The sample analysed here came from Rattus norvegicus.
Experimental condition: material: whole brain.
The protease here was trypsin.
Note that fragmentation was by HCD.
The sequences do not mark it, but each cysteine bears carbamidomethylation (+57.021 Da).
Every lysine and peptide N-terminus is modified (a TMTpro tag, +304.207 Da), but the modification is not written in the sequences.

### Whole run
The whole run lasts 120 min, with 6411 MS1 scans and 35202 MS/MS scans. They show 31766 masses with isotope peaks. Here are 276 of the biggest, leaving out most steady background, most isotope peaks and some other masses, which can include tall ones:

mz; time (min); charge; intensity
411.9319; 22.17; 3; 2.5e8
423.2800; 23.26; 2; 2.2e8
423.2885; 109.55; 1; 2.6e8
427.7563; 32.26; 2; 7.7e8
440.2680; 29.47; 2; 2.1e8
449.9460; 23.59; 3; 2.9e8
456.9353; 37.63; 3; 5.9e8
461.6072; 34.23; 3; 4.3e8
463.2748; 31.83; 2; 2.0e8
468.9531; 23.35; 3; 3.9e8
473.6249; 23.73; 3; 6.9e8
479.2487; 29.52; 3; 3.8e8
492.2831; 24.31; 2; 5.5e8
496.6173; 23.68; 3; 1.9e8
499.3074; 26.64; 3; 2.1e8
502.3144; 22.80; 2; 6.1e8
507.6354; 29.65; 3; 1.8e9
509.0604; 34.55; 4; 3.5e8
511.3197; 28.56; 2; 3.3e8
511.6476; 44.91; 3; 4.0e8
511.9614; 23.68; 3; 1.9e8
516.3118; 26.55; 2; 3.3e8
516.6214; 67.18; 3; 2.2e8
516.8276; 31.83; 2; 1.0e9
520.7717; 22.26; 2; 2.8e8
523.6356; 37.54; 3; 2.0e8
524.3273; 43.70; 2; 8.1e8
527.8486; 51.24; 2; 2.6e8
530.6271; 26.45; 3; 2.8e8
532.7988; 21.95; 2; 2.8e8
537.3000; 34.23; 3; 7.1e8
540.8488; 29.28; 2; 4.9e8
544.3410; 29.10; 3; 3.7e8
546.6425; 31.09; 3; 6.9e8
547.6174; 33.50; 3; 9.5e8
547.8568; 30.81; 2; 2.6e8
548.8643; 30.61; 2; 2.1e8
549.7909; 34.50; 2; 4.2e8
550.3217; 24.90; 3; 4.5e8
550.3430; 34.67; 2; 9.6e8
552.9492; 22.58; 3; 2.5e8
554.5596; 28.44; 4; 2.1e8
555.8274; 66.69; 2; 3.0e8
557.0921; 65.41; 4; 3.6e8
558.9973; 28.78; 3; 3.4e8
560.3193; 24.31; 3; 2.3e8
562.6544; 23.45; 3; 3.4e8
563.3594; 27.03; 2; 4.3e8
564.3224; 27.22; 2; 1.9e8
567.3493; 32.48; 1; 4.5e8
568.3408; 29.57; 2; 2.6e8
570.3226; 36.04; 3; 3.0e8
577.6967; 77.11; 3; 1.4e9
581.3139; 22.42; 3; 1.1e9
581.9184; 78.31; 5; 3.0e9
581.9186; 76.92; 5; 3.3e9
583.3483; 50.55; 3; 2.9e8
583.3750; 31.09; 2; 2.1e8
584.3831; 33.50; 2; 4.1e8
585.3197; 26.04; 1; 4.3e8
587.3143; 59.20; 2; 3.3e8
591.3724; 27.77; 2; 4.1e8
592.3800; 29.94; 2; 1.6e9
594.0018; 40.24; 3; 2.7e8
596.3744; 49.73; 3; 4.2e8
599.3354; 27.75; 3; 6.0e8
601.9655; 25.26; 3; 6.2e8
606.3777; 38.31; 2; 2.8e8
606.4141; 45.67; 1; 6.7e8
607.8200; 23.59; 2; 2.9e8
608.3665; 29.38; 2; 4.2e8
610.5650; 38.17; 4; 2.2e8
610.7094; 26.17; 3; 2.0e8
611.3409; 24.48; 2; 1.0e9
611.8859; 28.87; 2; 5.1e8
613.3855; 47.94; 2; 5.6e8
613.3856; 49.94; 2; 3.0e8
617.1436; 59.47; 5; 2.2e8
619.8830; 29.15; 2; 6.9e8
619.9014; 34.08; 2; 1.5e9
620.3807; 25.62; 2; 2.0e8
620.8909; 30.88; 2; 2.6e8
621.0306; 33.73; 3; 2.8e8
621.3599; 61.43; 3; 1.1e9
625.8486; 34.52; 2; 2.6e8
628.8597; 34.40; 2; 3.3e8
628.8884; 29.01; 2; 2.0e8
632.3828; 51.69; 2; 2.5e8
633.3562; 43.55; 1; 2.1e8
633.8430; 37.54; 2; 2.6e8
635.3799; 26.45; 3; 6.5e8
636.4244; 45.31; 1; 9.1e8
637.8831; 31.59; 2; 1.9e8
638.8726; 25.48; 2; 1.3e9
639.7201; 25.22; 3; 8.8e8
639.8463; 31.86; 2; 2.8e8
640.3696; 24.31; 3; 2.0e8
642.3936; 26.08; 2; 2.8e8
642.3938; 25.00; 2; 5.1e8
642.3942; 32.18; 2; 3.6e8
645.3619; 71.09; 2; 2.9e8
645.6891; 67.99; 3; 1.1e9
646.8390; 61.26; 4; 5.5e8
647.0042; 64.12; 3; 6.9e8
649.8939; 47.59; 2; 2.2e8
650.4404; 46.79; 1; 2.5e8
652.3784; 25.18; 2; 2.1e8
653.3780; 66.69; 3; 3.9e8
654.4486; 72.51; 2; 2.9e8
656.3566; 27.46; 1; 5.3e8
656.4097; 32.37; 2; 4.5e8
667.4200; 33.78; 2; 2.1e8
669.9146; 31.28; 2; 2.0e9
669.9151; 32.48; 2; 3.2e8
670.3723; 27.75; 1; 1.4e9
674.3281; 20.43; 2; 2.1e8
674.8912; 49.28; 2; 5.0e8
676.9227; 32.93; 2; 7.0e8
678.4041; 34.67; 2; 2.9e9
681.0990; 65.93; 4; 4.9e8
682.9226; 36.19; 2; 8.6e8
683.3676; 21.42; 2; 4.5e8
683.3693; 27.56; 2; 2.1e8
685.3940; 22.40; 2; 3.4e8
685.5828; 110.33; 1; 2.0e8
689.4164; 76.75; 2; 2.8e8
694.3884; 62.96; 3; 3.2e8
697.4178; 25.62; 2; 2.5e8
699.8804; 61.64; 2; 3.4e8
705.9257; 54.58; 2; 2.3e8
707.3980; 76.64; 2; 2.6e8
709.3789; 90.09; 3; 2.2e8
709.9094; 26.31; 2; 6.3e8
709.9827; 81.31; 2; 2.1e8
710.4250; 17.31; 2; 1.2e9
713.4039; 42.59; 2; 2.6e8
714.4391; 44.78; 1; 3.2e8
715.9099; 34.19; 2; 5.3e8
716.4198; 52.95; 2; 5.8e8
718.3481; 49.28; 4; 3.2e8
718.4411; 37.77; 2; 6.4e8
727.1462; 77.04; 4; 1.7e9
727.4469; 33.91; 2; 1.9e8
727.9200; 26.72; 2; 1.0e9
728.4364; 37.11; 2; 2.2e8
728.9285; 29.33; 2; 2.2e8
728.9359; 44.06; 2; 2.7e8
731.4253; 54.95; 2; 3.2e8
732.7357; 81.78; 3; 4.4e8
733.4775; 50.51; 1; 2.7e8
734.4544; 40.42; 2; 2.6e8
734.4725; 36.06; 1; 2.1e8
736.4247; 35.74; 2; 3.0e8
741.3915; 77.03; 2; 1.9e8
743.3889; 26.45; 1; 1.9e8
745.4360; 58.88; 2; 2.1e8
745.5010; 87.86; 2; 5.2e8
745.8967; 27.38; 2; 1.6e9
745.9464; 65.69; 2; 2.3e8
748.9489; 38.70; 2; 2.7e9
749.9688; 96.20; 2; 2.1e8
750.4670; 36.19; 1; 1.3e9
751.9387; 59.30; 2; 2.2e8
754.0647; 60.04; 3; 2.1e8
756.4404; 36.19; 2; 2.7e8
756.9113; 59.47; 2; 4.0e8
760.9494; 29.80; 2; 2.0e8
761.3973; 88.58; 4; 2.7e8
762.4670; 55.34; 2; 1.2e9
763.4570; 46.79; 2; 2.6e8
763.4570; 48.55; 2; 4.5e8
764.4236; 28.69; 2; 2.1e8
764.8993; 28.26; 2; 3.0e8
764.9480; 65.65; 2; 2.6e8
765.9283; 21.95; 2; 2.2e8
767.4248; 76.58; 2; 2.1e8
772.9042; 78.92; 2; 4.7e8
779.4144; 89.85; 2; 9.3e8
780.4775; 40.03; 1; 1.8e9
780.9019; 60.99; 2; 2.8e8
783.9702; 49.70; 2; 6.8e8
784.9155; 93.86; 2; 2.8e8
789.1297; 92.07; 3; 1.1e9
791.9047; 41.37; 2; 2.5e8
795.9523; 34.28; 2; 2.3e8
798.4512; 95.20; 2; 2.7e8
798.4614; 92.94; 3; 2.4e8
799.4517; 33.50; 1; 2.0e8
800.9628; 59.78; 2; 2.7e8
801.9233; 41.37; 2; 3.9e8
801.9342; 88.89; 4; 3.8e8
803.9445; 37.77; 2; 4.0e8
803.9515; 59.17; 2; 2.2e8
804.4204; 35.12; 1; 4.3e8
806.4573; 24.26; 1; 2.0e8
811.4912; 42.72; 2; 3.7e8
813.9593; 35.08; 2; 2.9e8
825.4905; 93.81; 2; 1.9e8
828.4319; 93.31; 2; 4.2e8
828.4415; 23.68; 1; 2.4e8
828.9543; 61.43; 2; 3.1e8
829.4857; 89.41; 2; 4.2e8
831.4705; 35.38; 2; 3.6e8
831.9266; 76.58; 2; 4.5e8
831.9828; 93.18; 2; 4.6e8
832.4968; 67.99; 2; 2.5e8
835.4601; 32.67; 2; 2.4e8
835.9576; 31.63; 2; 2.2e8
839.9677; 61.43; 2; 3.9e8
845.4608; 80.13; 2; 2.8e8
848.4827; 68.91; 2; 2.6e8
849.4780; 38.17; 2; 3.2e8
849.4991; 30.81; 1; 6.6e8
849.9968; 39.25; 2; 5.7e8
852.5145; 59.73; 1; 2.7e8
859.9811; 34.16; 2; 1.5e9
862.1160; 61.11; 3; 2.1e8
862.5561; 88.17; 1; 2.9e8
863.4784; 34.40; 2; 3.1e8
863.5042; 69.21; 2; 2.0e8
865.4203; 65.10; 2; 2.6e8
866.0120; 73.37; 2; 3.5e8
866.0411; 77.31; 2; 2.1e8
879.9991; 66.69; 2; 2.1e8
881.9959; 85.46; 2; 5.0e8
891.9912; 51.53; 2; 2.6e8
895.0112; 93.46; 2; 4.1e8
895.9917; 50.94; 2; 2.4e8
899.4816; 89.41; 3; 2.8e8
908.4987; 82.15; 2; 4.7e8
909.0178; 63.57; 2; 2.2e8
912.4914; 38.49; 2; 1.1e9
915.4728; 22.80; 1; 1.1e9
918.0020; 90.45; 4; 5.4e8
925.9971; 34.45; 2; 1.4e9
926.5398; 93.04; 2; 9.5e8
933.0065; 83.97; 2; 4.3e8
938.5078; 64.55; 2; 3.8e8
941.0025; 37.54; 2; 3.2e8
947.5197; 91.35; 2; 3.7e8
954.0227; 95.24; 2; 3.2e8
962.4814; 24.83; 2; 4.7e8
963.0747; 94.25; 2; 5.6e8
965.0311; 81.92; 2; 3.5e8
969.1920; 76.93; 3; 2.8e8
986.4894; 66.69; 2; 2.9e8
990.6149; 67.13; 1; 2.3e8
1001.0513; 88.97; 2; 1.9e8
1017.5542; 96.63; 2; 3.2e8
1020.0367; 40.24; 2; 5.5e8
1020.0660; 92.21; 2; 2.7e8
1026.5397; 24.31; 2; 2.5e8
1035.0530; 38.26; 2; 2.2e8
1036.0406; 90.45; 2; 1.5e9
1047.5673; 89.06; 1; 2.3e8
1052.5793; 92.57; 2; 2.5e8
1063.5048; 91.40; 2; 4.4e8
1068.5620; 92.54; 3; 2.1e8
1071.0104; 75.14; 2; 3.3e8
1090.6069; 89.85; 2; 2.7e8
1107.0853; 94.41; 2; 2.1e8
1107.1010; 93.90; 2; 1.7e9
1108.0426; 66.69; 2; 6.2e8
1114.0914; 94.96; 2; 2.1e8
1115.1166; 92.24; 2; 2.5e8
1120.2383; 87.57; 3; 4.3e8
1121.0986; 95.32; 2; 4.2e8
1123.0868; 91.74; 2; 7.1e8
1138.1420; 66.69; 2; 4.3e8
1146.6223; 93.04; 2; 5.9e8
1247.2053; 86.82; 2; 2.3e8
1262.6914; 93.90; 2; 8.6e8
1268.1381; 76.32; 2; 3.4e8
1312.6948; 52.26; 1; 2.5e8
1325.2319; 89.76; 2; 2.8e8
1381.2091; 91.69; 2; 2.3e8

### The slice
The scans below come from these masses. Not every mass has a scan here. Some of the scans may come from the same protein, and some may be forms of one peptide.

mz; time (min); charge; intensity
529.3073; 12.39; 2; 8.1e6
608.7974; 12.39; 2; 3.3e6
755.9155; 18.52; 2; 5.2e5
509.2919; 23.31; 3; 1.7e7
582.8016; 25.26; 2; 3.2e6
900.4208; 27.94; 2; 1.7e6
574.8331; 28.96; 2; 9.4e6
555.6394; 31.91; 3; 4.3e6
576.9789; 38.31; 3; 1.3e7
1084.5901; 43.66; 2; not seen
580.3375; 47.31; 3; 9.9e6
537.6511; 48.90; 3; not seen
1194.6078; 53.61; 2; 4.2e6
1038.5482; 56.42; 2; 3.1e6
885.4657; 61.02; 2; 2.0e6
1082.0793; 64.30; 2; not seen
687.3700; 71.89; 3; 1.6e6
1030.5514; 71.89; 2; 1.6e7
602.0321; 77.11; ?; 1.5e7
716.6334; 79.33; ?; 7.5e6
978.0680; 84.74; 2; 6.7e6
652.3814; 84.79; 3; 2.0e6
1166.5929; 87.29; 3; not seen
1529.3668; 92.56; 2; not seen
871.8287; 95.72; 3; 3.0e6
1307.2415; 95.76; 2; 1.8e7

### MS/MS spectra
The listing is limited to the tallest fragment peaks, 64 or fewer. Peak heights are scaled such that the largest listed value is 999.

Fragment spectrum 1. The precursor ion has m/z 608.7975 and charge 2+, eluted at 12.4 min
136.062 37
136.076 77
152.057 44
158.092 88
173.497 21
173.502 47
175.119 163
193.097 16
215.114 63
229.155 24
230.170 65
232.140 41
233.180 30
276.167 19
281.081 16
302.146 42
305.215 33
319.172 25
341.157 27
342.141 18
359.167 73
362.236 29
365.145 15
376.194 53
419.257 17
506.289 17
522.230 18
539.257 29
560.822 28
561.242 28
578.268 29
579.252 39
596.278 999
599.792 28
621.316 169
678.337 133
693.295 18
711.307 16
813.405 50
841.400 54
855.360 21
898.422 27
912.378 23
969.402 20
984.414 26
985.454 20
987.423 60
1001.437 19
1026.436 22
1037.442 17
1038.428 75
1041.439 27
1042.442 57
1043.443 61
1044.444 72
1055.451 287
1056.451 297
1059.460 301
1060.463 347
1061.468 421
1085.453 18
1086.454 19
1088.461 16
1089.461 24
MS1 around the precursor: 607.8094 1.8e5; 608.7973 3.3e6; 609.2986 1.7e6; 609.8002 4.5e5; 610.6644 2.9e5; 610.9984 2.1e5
What it could be:
1) GGSDGYGSGR - confident, 99%
From: Heterogeneous nuclear ribonucleoproteins A2/B1 (Hnrnpa2b1, A7VJC2)
Ions assigned: imm(Y) = 136.08, y1-NH3 = 158.09, y1 = 175.12, y2-NH3 = 215.11, y2 = 232.14, y3-NH3 = 302.15, intact tag = 305.22, y3 = 319.17, y4-NH3 = 359.17, b1 = 362.24, int(GYGS) = 365.15, y4 = 376.19, b2 = 419.26, b3 = 506.29, y5-NH3 = 522.23, y5 = 539.26, y6-H2O = 578.27, y6-NH3 = 579.25, y6 = 596.28, precursor-H2O^2+ = 599.79, b4 = 621.32, b5 = 678.34, y7-H2O = 693.30, y7 = 711.31, a6 = 813.41, b6 = 841.40, y9 = 855.36, b7 = 898.42, b8 = 985.45

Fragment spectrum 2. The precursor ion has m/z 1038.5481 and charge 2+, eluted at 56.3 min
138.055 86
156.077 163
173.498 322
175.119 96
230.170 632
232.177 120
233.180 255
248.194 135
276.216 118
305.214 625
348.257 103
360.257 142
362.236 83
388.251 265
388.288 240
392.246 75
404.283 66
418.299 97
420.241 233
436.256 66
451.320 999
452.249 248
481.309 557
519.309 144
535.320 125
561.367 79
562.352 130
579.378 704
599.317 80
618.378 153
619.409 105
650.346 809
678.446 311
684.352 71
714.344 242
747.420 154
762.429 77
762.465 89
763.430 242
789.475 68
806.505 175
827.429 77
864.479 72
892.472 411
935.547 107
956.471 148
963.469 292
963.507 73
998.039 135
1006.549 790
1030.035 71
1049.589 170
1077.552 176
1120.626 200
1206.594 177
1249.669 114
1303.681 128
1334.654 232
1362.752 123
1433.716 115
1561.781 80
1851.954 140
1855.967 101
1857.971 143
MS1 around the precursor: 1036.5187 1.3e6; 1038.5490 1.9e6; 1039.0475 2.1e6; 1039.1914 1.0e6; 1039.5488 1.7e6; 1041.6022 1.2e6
What it could be:
1) M(+15.99)FDLEANEQVQK - confident, 99%
From: A-type potassium channel modulatory protein DPP6 (Dpp6, P46101)
Ions assigned: intact tag = 305.21, y1 = 451.32, b1 = 452.25, b2-CH4SO = 535.32, y2-H2O = 561.37, y2-NH3 = 562.35, y2 = 579.38, b2 = 599.32, b3-CH4SO = 650.35, y3 = 678.45, b3 = 714.34, b4-CH4SO = 763.43, y4-NH3 = 789.48, y4 = 806.51, b4 = 827.43, b5-CH4SO = 892.47, y5 = 935.55, b5 = 956.47, b6-CH4SO = 963.51, precursor-CH4SO^2+ = 1006.55, precursor-NH3^2+ = 1030.04, y6 = 1049.59, b7-CH4SO = 1077.55, y7 = 1120.63, b8-CH4SO = 1206.59, y8 = 1249.67, b9-CH4SO = 1334.65, y9 = 1362.75, b10-CH4SO = 1433.72, b11-CH4SO = 1561.78

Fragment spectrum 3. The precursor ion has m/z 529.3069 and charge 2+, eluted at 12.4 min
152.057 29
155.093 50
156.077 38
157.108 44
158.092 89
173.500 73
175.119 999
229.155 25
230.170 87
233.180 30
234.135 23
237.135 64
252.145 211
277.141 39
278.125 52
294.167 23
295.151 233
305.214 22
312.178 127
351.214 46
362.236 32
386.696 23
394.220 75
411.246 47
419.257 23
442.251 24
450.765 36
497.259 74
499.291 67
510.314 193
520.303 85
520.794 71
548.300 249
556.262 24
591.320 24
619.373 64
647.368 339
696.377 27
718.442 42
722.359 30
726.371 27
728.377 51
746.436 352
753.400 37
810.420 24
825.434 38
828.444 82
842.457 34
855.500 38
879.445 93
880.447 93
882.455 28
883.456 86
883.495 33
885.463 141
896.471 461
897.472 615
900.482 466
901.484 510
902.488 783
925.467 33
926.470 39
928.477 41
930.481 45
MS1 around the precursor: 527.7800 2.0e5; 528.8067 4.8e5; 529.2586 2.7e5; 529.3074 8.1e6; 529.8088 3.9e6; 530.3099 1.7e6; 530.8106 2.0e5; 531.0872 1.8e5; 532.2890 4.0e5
What it could be:
1) GGEVVHR - confident, 99%
From: Protein phosphatase (Pptc7, A6J1A7)
Ions assigned: y1-H2O = 157.11, y1-NH3 = 158.09, y1 = 175.12, y2-H2O = 294.17, y2-NH3 = 295.15, intact tag = 305.21, y2 = 312.18, b1 = 362.24, y3-NH3 = 394.22, y3 = 411.25, b2 = 419.26, b6^2+ = 442.25, y4 = 510.31, precursor-H2O^2+ = 520.30, precursor-NH3^2+ = 520.79, b3 = 548.30, a4 = 619.37, b4 = 647.37, y6 = 696.38, a5 = 718.44, b5 = 746.44, a6 = 855.50, b6 = 883.50

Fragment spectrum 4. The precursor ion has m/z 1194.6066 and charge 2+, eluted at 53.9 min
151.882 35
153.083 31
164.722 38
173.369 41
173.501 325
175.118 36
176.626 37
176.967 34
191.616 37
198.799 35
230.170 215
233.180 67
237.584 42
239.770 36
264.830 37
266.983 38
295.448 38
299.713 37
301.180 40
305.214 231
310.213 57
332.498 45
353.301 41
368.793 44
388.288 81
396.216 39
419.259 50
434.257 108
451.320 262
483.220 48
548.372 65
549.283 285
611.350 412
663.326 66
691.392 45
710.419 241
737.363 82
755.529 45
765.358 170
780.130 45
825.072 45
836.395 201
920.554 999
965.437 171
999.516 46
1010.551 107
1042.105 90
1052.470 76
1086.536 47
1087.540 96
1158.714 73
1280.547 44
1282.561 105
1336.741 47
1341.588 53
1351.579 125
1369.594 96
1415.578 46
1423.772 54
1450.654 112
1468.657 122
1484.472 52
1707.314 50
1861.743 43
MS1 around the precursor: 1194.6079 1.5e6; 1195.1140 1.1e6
What it could be:
1) EDSEAESTESVPLVCK - confident, 99%
From: Metabotropic glycine receptor (Gpr158, D4A6L0)
Ions assigned: intact tag = 305.21, int(VPL) = 310.21, b1 = 434.26, y1 = 451.32, b2 = 549.28, y2 = 611.35, y3 = 710.42, a4 = 737.36, b4 = 765.36, b5 = 836.40, y5 = 920.55, b6 = 965.44, b7 = 1052.47, b9 = 1282.56, y9 = 1336.74, a10 = 1341.59, b10-H2O = 1351.58, b10 = 1369.59, y10 = 1423.77, b11-H2O = 1450.65, b11 = 1468.66

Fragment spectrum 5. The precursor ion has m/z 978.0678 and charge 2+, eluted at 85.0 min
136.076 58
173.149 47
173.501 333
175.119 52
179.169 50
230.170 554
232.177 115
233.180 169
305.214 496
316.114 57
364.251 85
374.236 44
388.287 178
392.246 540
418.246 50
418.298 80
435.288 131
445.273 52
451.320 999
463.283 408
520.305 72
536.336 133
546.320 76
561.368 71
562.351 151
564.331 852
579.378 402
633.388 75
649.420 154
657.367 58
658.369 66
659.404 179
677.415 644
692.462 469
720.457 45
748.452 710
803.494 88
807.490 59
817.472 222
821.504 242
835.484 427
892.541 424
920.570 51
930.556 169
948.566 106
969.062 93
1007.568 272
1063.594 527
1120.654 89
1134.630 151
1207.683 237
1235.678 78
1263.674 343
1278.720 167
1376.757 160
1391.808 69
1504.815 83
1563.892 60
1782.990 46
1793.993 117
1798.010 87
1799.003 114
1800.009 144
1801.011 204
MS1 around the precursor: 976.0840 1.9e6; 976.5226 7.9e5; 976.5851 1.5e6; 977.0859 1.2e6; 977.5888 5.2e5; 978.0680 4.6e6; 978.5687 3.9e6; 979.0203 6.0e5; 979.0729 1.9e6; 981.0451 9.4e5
What it could be:
1) SATLASIDAELQK - confident, 99%
From: Kinesin-1 heavy chain (Kif5b, Q2PQA9)
Ions assigned: intact tag = 305.21, int(DAE) = 316.11, a1 = 364.25, b1 = 392.25, a2 = 435.29, b2-H2O = 445.27, y1 = 451.32, b2 = 463.28, a3 = 536.34, b3-H2O = 546.32, y2-H2O = 561.37, y2-NH3 = 562.35, b3 = 564.33, y2 = 579.38, a4 = 649.42, b4-H2O = 659.40, b4 = 677.42, y3 = 692.46, a5 = 720.46, b5 = 748.45, y4-H2O = 803.49, a6 = 807.49, b6-H2O = 817.47, y4 = 821.50, b6 = 835.48, y5 = 892.54, a7 = 920.57, b7-H2O = 930.56, b7 = 948.57, precursor-H2O^2+ = 969.06, y6 = 1007.57, b8 = 1063.59, y7 = 1120.65, b9 = 1134.63, y8 = 1207.68, a10 = 1235.68, b10 = 1263.67, y9 = 1278.72, b11 = 1376.76, y10 = 1391.81, b12 = 1504.82, y12 = 1563.89

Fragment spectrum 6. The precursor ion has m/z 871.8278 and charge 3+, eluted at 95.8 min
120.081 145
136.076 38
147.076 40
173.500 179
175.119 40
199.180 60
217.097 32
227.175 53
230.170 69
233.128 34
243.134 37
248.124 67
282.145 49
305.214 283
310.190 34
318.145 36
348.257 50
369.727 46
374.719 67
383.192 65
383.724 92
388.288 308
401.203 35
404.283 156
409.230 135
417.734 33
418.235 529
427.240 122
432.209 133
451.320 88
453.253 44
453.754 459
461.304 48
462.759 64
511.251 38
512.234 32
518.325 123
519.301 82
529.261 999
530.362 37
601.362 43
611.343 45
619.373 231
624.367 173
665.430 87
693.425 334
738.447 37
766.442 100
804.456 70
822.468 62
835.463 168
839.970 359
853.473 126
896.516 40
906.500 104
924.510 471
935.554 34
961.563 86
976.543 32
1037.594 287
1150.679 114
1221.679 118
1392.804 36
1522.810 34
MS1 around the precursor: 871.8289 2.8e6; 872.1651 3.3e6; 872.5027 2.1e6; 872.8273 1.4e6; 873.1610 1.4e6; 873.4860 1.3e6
What it could be:
1) VNTFSALLLEPYKPPSTQ - confident, 99%
From: ATPase Get3 (Get3, G3V9T7)
Ions assigned: imm(F) = 120.08, imm(Y) = 136.08, y1 = 147.08, int(LL-CO) = 199.18, int(LL) = 227.18, int(LE) = 243.13, y2 = 248.12, int(PPS) = 282.15, intact tag = 305.21, int(PPST) = 383.19, b1 = 404.28, y4 = 432.21, y5-H2O = 511.25, y5-NH3 = 512.23, b2 = 518.33, y5 = 529.26, int(KP) = 530.36, b3-H2O = 601.36, y8^2+ = 611.34, b3 = 619.37, int(PYK) = 693.43, a4 = 738.45, b4 = 766.44, int(EPYK) = 822.47, b5-H2O = 835.46, b5 = 853.47, a6 = 896.52, b6-H2O = 906.50, b6 = 924.51, y6 = 961.56, b7 = 1037.59, b8 = 1150.68, y8 = 1221.68, b10 = 1392.80

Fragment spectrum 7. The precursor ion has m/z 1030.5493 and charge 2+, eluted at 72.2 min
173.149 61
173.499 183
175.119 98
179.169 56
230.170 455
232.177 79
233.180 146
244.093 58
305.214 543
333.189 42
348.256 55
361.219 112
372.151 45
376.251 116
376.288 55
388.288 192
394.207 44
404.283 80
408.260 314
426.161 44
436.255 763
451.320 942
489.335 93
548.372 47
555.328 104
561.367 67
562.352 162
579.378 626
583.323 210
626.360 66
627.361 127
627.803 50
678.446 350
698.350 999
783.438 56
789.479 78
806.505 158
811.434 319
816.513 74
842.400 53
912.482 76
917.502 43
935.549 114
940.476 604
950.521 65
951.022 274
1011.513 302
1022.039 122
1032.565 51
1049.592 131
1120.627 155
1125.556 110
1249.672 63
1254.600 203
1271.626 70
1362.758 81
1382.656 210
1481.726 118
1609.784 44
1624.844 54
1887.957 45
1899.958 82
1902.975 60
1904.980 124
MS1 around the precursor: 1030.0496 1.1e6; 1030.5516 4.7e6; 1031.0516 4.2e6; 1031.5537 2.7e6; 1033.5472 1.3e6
Compared with scan 2, the neutral mass is about 16.00 Da lighter. Shared peaks include that scan's y2, y3, y4, y5, y6, y7, y8 and y9. Shifted by that mass: scan 2's b1 to 436.26, b2 to 583.32, b3 to 698.35, b4 to 811.43, b5 to 940.48.
What it could be:
1) MFDLEANEQVQK - confident, 99%
From: A-type potassium channel modulatory protein DPP6 (Dpp6, P46101)
Ions assigned: int(NE) = 244.09, intact tag = 305.21, int(NEQ) = 372.15, a1 = 408.26, b1 = 436.26, y1 = 451.32, a2 = 555.33, y2-H2O = 561.37, y2-NH3 = 562.35, y2 = 579.38, b2 = 583.32, y3 = 678.45, b3 = 698.35, a4 = 783.44, y4-NH3 = 789.48, y4 = 806.51, b4 = 811.43, a5 = 912.48, y5 = 935.55, b5 = 940.48, b6 = 1011.51, precursor-NH3^2+ = 1022.04, y6-NH3 = 1032.57, y6 = 1049.59, y7 = 1120.63, b7 = 1125.56, y8 = 1249.67, b8 = 1254.60, y9 = 1362.76, b9 = 1382.66, b10 = 1481.73, b11 = 1609.78, y11 = 1624.84

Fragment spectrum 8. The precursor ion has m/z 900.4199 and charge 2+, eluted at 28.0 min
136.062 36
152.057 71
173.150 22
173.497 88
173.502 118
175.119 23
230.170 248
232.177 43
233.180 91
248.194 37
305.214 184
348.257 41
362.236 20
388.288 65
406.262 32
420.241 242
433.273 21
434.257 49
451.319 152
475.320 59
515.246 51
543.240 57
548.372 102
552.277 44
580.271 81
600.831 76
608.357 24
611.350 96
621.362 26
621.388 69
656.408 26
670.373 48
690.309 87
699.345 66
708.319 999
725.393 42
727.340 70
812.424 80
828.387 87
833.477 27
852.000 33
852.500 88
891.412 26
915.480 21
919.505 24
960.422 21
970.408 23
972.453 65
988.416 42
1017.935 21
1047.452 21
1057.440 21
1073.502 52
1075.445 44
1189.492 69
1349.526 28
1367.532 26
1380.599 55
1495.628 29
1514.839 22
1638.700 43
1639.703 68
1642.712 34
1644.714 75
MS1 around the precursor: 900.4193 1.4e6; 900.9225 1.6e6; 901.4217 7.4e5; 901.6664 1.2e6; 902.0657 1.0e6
What it could be:
1) DCFTCSNCK - confident, 99%
From: Four and a half LIM domains protein 1 (Fhl1, Q9WUH4)
Ions assigned: intact tag = 305.21, b1 = 420.24, y1 = 451.32, a2 = 552.28, b2 = 580.27, y2 = 611.35, a3 = 699.35, y3 = 725.39, b3 = 727.34, y4 = 812.42, b4 = 828.39, precursor-H2O^2+ = 891.41, a5 = 960.42, b5-H2O = 970.41, y5 = 972.45, b5 = 988.42, a6 = 1047.45, b6-H2O = 1057.44, y6 = 1073.50, b6 = 1075.45, b7 = 1189.49, b8 = 1349.53, y8 = 1380.60

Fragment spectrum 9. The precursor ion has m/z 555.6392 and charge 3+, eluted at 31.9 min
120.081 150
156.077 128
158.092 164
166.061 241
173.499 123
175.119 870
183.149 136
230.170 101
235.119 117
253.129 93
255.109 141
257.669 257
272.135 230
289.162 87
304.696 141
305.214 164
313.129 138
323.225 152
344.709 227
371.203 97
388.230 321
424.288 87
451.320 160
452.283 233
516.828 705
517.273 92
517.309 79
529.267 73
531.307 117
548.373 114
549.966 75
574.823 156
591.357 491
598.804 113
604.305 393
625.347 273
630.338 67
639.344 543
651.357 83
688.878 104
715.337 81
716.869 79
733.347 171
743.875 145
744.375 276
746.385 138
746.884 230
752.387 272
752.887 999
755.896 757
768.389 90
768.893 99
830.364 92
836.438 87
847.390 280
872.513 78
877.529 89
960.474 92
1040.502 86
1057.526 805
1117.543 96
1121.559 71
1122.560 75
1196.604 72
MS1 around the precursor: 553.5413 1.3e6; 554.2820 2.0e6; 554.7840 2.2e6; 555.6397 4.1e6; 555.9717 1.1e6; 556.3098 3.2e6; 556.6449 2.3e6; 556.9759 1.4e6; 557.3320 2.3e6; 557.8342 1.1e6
What it could be:
1) FRPLNESEVNR - confident, 99%
From: Kinesin-1 heavy chain (Kif5b, Q2PQA9)
Ions assigned: imm(F) = 120.08, y1-NH3 = 158.09, y1 = 175.12, y2-NH3 = 272.14, y2 = 289.16, b2^2+ = 304.70, intact tag = 305.21, b3-NH3^2+ = 344.71, y3-NH3 = 371.20, y3 = 388.23, a1 = 424.29, b1 = 452.28, y4 = 517.27, y9^2+ = 529.27, b6^2+ = 531.31, precursor-NH3^3+ = 549.97, b7^2+ = 574.82, b2-NH3 = 591.36, y10-NH3^2+ = 598.80, y5 = 604.31, b8-H2O^2+ = 630.34, b8^2+ = 639.34, b9^2+ = 688.88, y6-H2O = 715.34, y6 = 733.35, y7-NH3 = 830.36, y7 = 847.39, y8 = 960.47, y9-NH3 = 1040.50, y9 = 1057.53, y10-NH3 = 1196.60

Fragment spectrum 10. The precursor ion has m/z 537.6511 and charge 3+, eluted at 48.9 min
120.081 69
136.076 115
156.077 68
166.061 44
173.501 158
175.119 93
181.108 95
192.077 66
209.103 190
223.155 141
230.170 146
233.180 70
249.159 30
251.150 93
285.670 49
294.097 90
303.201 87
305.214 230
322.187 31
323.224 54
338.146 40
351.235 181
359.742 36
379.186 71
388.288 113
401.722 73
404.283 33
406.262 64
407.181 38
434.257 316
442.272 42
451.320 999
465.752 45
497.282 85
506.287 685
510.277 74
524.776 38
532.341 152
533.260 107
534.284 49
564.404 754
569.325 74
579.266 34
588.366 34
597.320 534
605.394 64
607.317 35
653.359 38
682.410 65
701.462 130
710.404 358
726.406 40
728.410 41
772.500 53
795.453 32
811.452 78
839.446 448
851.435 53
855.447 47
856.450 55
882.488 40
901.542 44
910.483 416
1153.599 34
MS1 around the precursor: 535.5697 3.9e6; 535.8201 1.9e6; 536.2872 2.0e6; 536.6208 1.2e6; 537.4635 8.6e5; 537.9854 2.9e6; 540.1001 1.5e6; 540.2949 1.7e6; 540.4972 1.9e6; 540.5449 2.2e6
What it could be:
1) EYLEAHLK - confident, 99%
From: ubiquitinyl hydrolase 1 (Usp24, A0A8I6A2B7)
Ions assigned: imm(Y) = 136.08, int(AH-CO) = 181.11, int(AH) = 209.10, int(HL-CO) = 223.16, int(HL) = 251.15, intact tag = 305.21, int(AHL) = 322.19, int(EAH) = 338.15, y3^2+ = 351.24, a1 = 406.26, b1 = 434.26, y5-H2O^2+ = 442.27, y1 = 451.32, y2 = 564.40, a2 = 569.33, b2 = 597.32, a3 = 682.41, y3 = 701.46, b3 = 710.40, y4 = 772.50, a4 = 811.45, b4 = 839.45, a5 = 882.49, y5 = 901.54, b5 = 910.48

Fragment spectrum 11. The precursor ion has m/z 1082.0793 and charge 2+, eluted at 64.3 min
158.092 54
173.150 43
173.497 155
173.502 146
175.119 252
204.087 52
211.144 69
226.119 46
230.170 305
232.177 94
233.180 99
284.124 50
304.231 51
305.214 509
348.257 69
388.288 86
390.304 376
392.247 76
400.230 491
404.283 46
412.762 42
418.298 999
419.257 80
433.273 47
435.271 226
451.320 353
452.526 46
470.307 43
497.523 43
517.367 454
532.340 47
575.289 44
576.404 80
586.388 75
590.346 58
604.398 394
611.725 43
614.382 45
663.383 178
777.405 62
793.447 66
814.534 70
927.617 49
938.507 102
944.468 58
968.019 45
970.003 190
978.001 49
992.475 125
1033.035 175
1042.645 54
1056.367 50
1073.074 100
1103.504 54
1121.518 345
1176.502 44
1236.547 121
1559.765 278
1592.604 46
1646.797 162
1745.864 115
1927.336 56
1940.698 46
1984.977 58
What it could be:
1) IVSPLIDETSQTGGTGQR - confident, 99%
From: Dual specificity calcium/calmodulin-dependent 3',5'-cyclic nucleotide phosphodiesterase 1C (Pde1c, Q63421)
Ions assigned: y1-NH3 = 158.09, y1 = 175.12, int(PL) = 211.14, intact tag = 305.21, a1 = 390.30, b1 = 418.30, b2 = 517.37, y6 = 575.29, a3 = 576.40, b3-H2O = 586.39, b3 = 604.40, b5 = 814.53, b6 = 927.62, y10 = 992.48, b7 = 1042.65, precursor-H2O^2+ = 1073.07, y11-H2O = 1103.50, y11 = 1121.52, y12 = 1236.55, y15 = 1559.77, y16 = 1646.80, y17 = 1745.86

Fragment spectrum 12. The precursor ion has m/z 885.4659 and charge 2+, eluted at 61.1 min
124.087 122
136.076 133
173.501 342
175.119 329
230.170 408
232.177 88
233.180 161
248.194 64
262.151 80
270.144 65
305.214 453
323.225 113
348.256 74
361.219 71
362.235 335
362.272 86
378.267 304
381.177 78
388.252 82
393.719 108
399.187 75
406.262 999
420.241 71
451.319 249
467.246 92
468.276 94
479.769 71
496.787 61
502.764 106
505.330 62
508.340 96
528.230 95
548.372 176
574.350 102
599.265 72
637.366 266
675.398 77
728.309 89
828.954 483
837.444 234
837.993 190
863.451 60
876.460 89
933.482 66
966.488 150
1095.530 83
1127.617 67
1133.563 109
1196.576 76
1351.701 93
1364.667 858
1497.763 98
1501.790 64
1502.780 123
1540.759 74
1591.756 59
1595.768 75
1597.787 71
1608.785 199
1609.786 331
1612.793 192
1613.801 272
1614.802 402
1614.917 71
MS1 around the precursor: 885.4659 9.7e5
What it could be:
1) TPATEEAEYLVSR - confident, 99%
From: 5-phosphohydroxy-L-lysine phospho-lyase (Phykpl, A0A8J8XD81)
Ions assigned: imm(Y) = 136.08, y1 = 175.12, y2 = 262.15, int(PAT) = 270.14, intact tag = 305.21, y3 = 361.22, a1 = 378.27, int(PATE) = 399.19, b1 = 406.26, int(PATEE) = 528.23, b3 = 574.35, int(PATEEA) = 599.27, y5 = 637.37, b4 = 675.40, y7 = 837.44, precursor-H2O^2+ = 876.46, b6 = 933.48, y8 = 966.49, y9 = 1095.53, b8 = 1133.56, y10 = 1196.58, y12 = 1364.67

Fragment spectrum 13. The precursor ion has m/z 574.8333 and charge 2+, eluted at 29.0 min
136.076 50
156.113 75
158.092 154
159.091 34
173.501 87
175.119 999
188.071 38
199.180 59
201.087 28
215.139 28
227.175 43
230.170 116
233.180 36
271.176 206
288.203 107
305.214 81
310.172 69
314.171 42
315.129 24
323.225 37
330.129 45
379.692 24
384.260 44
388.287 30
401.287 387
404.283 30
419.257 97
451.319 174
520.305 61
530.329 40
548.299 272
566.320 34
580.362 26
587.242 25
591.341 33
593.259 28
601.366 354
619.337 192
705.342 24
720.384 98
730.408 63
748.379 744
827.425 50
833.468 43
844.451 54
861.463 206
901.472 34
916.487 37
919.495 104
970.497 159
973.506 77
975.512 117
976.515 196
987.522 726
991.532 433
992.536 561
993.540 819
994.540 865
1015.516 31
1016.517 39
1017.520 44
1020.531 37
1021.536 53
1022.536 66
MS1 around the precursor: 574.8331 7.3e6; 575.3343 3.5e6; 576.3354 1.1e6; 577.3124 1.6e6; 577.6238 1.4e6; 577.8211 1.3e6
What it could be:
1) NEAEILR - possible, 60%
2) NEAELLR - unlikely, 35%
I/L variants: identical fragment masses.
From: Kinesin heavy chain isoform 5C (Kif5c, P56536) (or a close relative)
Ions assigned for the first candidate: y1-NH3 = 158.09, y1 = 175.12, int(IL-CO) = 199.18, int(EA) = 201.09, int(IL) = 227.18, y2-NH3 = 271.18, y2 = 288.20, intact tag = 305.21, int(AEI) = 314.17, int(EAE) = 330.13, y3-NH3 = 384.26, y3 = 401.29, b1 = 419.26, a2 = 520.31, y4 = 530.33, b2 = 548.30, precursor-NH3^2+ = 566.32, a3 = 591.34, y5 = 601.37, b3 = 619.34, a4 = 720.38, y6 = 730.41, b4 = 748.38, a5 = 833.47, b5 = 861.46

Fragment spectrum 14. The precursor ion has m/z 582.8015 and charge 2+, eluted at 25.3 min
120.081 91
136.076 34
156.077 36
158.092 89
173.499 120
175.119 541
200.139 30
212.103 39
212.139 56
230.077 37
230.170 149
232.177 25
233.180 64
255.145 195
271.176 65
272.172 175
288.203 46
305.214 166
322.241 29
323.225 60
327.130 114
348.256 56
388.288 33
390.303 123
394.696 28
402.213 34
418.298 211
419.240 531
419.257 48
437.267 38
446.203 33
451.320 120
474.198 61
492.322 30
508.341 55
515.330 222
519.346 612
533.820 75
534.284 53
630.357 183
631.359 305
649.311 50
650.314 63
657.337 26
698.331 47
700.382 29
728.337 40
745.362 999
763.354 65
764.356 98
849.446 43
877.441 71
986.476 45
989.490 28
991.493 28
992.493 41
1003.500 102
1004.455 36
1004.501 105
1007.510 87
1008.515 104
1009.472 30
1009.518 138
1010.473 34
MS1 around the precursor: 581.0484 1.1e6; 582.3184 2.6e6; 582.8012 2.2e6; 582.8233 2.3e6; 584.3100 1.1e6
What it could be:
1) DPNDFPR - possible, 45%
2) other - possible, 55%
From: PNMA family member 8A (Pnma8a, A0ABK0LV36), if the peptide is right
Ions assigned: imm(F) = 120.08, y1-NH3 = 158.09, y1 = 175.12, y2-NH3 = 255.15, y2 = 272.17, intact tag = 305.21, int(PND) = 327.13, y3-NH3 = 402.21, y3 = 419.24, int(PNDF) = 474.20, y6-NH3 = 728.34, y6 = 745.36

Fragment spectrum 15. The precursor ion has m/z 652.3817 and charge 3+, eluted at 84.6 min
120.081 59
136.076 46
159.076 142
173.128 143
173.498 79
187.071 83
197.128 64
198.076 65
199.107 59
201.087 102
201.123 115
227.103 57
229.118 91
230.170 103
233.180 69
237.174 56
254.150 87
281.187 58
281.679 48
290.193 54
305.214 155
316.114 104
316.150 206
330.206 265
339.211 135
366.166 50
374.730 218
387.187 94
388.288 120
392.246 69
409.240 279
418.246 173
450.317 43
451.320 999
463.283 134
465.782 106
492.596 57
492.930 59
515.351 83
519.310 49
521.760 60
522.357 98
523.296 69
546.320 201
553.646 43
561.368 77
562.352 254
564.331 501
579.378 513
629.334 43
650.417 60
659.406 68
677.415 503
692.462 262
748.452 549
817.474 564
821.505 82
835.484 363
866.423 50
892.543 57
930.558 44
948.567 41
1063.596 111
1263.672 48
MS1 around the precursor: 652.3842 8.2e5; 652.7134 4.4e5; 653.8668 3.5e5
The same neutral mass as scan 5, in a different charge state and at about the same time. Recurring here: that scan's b7, b8, b10, y1, y2, y3, y4 and y5.
What it could be:
1) SATLASIDAELQK - confident, 99%
From: Kinesin-1 heavy chain (Kif5b, Q2PQA9)
Ions assigned: int(AS) = 159.08, int(SI-CO) = 173.13, int(DA) = 187.07, int(AE) = 201.09, int(SI) = 201.12, int(ID) = 229.12, y2-NH3^2+ = 281.68, y2^2+ = 290.19, intact tag = 305.21, int(DAE) = 316.11, int(SID) = 316.15, int(ASID) = 387.19, b1 = 392.25, y1 = 451.32, b2 = 463.28, b3-H2O = 546.32, y2-H2O = 561.37, y2-NH3 = 562.35, b3 = 564.33, y2 = 579.38, b4-H2O = 659.41, b4 = 677.42, y3 = 692.46, b5 = 748.45, b6-H2O = 817.47, y4 = 821.51, b6 = 835.48, y5 = 892.54, b7-H2O = 930.56, b7 = 948.57, b8 = 1063.60, b10 = 1263.67

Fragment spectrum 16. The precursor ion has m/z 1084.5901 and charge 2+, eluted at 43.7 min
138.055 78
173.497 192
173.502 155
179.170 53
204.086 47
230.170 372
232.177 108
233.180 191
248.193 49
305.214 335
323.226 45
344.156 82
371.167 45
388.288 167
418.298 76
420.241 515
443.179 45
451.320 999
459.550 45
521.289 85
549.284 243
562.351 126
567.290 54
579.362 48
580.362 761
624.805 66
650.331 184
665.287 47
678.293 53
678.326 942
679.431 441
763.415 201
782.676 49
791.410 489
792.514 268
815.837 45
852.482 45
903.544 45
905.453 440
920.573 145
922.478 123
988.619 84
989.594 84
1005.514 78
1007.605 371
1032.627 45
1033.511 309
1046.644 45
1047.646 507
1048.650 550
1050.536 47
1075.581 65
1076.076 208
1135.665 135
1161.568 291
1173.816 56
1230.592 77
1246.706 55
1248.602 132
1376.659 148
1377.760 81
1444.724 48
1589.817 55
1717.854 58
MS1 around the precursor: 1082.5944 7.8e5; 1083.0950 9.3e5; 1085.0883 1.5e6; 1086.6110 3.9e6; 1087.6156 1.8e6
What it could be:
1) DEEINQQSQLVEK - confident, 99%
From: Kinesin-1 heavy chain (Kif5b, Q2PQA9)
Ions assigned: intact tag = 305.21, int(QQS) = 344.16, int(NQQ) = 371.17, b1 = 420.24, y1 = 451.32, a2 = 521.29, b2 = 549.28, y2-H2O = 562.35, y2 = 580.36, a3 = 650.33, b3 = 678.33, y3 = 679.43, a4 = 763.42, b4 = 791.41, y4 = 792.51, y5-NH3 = 903.54, b5 = 905.45, y5 = 920.57, y6-H2O = 989.59, a6 = 1005.51, y6 = 1007.61, b6 = 1033.51, precursor-H2O^2+ = 1075.58, precursor-NH3^2+ = 1076.08, y7 = 1135.67, b7 = 1161.57, b8-H2O = 1230.59, y8-NH3 = 1246.71, b8 = 1248.60, b9 = 1376.66, y9 = 1377.76, b12 = 1717.85

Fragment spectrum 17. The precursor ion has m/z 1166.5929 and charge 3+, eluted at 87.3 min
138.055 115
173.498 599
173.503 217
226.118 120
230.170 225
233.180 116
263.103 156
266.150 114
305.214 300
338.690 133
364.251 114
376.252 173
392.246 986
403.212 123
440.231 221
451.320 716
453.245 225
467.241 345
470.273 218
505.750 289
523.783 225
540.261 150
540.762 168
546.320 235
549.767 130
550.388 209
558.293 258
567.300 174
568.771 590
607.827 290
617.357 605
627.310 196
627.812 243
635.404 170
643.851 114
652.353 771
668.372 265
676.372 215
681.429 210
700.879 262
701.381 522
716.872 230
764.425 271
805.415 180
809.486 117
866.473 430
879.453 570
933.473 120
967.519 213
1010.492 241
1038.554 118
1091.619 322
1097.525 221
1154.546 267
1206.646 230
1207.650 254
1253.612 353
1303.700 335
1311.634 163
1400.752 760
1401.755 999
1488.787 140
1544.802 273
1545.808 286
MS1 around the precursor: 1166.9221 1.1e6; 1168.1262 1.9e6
What it could be:
1) SPGAFDMSGVGGSLAESVGSPPPAATPTPTPPTR - confident, 99%
From: Epsin-1 (Epn1, O88339)
Ions assigned: int(PGA) = 226.12, int(FD) = 263.10, int(PPA) = 266.15, intact tag = 305.21, a1 = 364.25, b1 = 392.25, y4-NH3 = 453.25, y4 = 470.27, b3 = 546.32, b4 = 617.36, y13^2+ = 652.35, y6 = 668.37, y14^2+ = 700.88, b5 = 764.43, y8 = 866.47, b6 = 879.45, y9 = 967.52, b7 = 1010.49, y10 = 1038.55, b8 = 1097.53, b9 = 1154.55, y12 = 1206.65, y12 13C = 1207.65, b10 = 1253.61, y13 = 1303.70, y14 = 1400.75, y14 13C = 1401.76, y16 = 1544.80, y16 13C = 1545.81

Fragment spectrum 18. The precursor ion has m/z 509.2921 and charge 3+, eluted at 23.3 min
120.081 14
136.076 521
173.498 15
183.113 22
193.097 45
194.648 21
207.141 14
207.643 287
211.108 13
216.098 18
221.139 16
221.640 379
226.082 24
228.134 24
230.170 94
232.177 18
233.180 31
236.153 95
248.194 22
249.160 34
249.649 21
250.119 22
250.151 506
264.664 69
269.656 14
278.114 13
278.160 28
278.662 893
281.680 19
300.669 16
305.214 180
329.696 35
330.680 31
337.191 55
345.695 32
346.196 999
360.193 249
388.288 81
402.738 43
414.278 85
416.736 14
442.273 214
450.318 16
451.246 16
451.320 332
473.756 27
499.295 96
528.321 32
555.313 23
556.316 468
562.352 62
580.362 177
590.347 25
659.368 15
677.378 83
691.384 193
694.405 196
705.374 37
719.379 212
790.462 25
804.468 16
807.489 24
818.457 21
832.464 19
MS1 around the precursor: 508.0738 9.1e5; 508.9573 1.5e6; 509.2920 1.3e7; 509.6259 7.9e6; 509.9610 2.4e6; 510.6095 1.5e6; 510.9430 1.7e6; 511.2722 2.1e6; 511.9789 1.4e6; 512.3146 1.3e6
What it could be:
1) HGGYLNEK - confident, 99%
From: SPARC-like protein 1 (Sparcl1, P24054)
Ions assigned: imm(Y) = 136.08, b1^2+ = 221.64, int(LN) = 228.13, b2^2+ = 250.15, b3-H2O^2+ = 269.66, int(GGY) = 278.11, b3^2+ = 278.66, y2-H2O^2+ = 281.68, intact tag = 305.21, b4^2+ = 360.19, a1 = 414.28, b5^2+ = 416.74, b1 = 442.27, y1 = 451.32, b6^2+ = 473.76, b2 = 499.30, a3 = 528.32, b3 = 556.32, y2-H2O = 562.35, y2 = 580.36, y3-NH3 = 677.38, a4 = 691.38, y3 = 694.41, b4 = 719.38, y4-NH3 = 790.46, a5 = 804.47, y4 = 807.49, b5 = 832.46

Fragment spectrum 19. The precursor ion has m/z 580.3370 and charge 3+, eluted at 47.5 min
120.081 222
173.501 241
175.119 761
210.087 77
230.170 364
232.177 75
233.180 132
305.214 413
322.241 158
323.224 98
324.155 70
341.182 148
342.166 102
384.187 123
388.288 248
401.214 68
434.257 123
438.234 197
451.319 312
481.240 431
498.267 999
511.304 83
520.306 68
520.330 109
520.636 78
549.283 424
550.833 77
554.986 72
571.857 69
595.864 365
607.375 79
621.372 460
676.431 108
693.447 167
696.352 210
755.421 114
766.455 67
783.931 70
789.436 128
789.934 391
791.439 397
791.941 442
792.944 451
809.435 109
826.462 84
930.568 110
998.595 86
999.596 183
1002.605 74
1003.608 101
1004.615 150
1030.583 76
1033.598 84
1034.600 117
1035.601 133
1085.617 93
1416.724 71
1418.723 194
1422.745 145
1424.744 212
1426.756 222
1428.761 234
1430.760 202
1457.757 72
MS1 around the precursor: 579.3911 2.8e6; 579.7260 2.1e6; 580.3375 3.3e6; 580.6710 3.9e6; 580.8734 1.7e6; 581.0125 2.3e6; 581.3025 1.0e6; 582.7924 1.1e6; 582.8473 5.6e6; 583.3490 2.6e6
What it could be:
1) EDFLKPPER - confident, 99%
From: Adenylate cyclase type 1 (Adcy1, A0ABK0LB28)
Ions assigned: imm(F) = 120.08, y1 = 175.12, intact tag = 305.21, int(PPE) = 324.16, y3-NH3 = 384.19, y3 = 401.21, b1 = 434.26, y4-NH3 = 481.24, y4 = 498.27, b2 = 549.28, y7^2+ = 595.86, b5^2+ = 621.37, b3 = 696.35, b4 = 809.44, y5 = 930.57

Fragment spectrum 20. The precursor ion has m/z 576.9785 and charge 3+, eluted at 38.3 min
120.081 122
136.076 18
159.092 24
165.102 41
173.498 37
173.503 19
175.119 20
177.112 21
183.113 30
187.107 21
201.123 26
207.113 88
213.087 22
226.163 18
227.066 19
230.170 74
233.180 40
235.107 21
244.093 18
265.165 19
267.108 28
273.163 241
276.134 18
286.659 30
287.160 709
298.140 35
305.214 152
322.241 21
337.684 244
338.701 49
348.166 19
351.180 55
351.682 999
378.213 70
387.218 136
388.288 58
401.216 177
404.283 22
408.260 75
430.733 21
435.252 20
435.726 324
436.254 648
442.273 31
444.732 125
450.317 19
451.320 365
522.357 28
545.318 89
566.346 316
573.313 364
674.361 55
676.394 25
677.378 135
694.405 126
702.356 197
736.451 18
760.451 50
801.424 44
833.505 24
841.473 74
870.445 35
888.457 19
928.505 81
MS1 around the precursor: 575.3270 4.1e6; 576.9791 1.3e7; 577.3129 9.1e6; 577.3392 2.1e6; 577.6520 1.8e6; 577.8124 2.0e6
What it could be:
1) MHEVSFQDK - confident, 99%
From: Kinesin heavy chain isoform 5C (Kif5c, P56536)
Ions assigned: imm(F) = 120.08, int(VS) = 187.11, int(SF-CO) = 207.11, y1^2+ = 226.16, int(SF) = 235.11, int(QD) = 244.09, int(HE) = 267.11, int(FQ) = 276.13, b2^2+ = 287.16, intact tag = 305.21, y3-H2O^2+ = 338.70, b3^2+ = 351.68, b4^2+ = 401.22, a1 = 408.26, b5-H2O^2+ = 435.73, b1 = 436.25, b5^2+ = 444.73, y1 = 451.32, a2 = 545.32, y2 = 566.35, b2 = 573.31, a3 = 674.36, y3-H2O = 676.39, y3-NH3 = 677.38, y3 = 694.41, b3 = 702.36, b4 = 801.42, y4 = 841.47, b5-H2O = 870.45, b5 = 888.46, y5 = 928.51

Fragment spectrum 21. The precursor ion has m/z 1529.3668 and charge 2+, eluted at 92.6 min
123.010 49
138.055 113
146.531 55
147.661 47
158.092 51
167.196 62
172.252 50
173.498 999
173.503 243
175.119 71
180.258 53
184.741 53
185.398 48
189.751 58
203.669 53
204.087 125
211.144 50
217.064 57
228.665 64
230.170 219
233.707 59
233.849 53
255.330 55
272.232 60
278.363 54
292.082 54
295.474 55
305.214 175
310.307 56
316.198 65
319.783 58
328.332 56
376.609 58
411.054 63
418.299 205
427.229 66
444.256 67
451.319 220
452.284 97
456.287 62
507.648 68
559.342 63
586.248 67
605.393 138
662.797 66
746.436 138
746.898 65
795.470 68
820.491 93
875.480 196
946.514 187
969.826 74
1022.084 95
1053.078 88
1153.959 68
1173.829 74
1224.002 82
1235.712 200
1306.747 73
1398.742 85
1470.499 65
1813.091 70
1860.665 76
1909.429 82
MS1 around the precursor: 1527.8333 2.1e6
What it could be:
1) LAQEEAPGLALSAPVAPAAPVATLAPATR - probable, 90%
From: Calmodulin regulated spectrin-associated protein family, member 3 (Camsap3, A0A8I6AHT4)
Ions assigned: y1-NH3 = 158.09, y1 = 175.12, intact tag = 305.21, b1 = 418.30, y4-NH3 = 427.23, y4 = 444.26, b4 = 746.44, b5 = 875.48, b6 = 946.51, y13 = 1235.71, y14 = 1306.75

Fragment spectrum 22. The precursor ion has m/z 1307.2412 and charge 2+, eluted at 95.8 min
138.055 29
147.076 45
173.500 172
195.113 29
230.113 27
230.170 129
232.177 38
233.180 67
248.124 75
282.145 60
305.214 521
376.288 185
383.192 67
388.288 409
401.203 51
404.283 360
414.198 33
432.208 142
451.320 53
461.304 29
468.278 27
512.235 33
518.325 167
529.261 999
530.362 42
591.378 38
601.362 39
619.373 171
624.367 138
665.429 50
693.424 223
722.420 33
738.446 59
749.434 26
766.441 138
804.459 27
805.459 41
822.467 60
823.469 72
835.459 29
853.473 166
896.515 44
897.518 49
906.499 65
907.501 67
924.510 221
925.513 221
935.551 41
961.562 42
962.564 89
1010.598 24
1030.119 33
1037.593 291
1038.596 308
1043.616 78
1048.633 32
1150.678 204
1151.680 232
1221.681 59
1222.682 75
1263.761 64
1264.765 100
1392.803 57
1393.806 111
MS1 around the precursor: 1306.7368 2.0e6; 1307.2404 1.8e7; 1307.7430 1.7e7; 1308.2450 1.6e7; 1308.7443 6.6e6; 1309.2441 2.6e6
Same neutral mass as scan 6, in a different charge state and at about the same time. Shared peaks include that scan's b8, b10, y1, y2, y4, y5, y6 and y8.
What it could be:
1) VNTFSALLLEPYKPPSTQ - confident, 99%
From: ATPase Get3 (Get3, G3V9T7)
Ions assigned: y1 = 147.08, int(PP) = 195.11, y2-H2O = 230.11, y2 = 248.12, int(PPS) = 282.15, intact tag = 305.21, a1 = 376.29, int(PPST) = 383.19, b1 = 404.28, y4-H2O = 414.20, y4 = 432.21, y5-NH3 = 512.24, b2 = 518.33, y5 = 529.26, int(KP) = 530.36, a3 = 591.38, b3-H2O = 601.36, b3 = 619.37, int(PYK) = 693.42, a4 = 738.45, b4 = 766.44, int(EPYK) = 822.47, b5-H2O = 835.46, b5 = 853.47, a6 = 896.52, a6 13C = 897.52, b6-H2O = 906.50, b6-H2O 13C = 907.50, b6 = 924.51, b6 13C = 925.51, y6 = 961.56, b7 = 1037.59, b7 13C = 1038.60, b8 = 1150.68, b8 13C = 1151.68, y8 = 1221.68, y8 13C = 1222.68, b9 = 1263.76, b10 = 1392.80

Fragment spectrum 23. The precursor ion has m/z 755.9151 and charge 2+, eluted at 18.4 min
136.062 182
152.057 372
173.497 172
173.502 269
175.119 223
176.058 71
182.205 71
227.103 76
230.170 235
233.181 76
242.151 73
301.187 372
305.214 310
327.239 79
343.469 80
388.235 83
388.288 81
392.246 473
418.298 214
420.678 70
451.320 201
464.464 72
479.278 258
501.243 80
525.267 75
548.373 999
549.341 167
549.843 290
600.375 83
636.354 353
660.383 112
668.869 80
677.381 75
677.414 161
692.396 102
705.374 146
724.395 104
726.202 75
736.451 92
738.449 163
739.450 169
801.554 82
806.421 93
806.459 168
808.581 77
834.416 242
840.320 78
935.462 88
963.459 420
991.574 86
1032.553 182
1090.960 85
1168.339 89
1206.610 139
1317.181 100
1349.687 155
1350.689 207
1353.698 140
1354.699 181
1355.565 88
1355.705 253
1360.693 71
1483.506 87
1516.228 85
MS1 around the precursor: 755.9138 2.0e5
What it could be:
1) SSPEEEPK - confident, 99%
From: Similar to 9230105E10Rik protein (Trim5, F7FKX1)
Ions assigned: intact tag = 305.21, b1 = 392.25, y1 = 451.32, b2 = 479.28, y2 = 548.37, y3-NH3 = 660.38, a4 = 677.38, y3 = 677.41, b4 = 705.37, a5 = 806.42, y4 = 806.46, b5 = 834.42, a6 = 935.46, b6 = 963.46, y6 = 1032.55

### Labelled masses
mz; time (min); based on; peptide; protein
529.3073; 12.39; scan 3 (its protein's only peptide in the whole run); GGEVVHR; Pptc7 (rests on one peptide)
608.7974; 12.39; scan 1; GGSDGYGSGR; Hnrnpa2b1
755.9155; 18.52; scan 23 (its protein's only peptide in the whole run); SSPEEEPK; Trim5 (rests on one peptide)
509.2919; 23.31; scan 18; HGGYLNEK; Sparcl1
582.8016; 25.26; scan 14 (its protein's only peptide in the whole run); DPNDFPR (only a guess); Pnma8a, if the peptide is right (rests on one peptide)
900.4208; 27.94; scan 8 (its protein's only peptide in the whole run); DCFTCSNCK; Fhl1 (rests on one peptide)
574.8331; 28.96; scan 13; NEAEILR (I or L uncertain); Kif5c (or a close relative)
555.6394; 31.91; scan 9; FRPLNESEVNR; Kif5b
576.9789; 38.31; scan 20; MHEVSFQDK; Kif5c
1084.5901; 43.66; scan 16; DEEINQQSQLVEK; Kif5b
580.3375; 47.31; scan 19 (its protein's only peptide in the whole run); EDFLKPPER; Adcy1 (rests on one peptide)
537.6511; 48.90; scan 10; EYLEAHLK; Usp24
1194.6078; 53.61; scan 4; EDSEAESTESVPLVCK; Gpr158
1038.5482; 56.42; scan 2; M(+15.99)FDLEANEQVQK; Dpp6
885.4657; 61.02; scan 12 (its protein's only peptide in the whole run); TPATEEAEYLVSR; Phykpl (rests on one peptide)
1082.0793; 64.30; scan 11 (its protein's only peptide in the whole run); IVSPLIDETSQTGGTGQR; Pde1c (rests on one peptide)
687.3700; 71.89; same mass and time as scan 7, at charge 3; MFDLEANEQVQK; Dpp6
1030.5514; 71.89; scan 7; MFDLEANEQVQK; Dpp6
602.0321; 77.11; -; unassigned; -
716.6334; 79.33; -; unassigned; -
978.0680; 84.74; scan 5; SATLASIDAELQK; Kif5b
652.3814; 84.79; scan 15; SATLASIDAELQK; Kif5b
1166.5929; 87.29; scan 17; SPGAFDMSGVGGSLAESVGSPPPAATPTPTPPTR; Epn1
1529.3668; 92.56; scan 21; LAQEEAPGLALSAPVAPAAPVATLAPATR; Camsap3
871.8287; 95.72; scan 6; VNTFSALLLEPYKPPSTQ; Get3
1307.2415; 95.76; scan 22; VNTFSALLLEPYKPPSTQ; Get3

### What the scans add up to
- Scans 5, 9, 15 and 16: 3 peptides of Kinesin-1 heavy chain (Kif5b, Q2PQA9). These scans cover residues 15-25, 436-448 and 527-539 of its 963 residues.
- Scans 13 and 20: 2 peptides of Kinesin heavy chain isoform 5C (Kif5c, P56536). These scans cover residues 19-25 and 676-684 of its 955 residues. 1 of the peptides could also come from a close relative.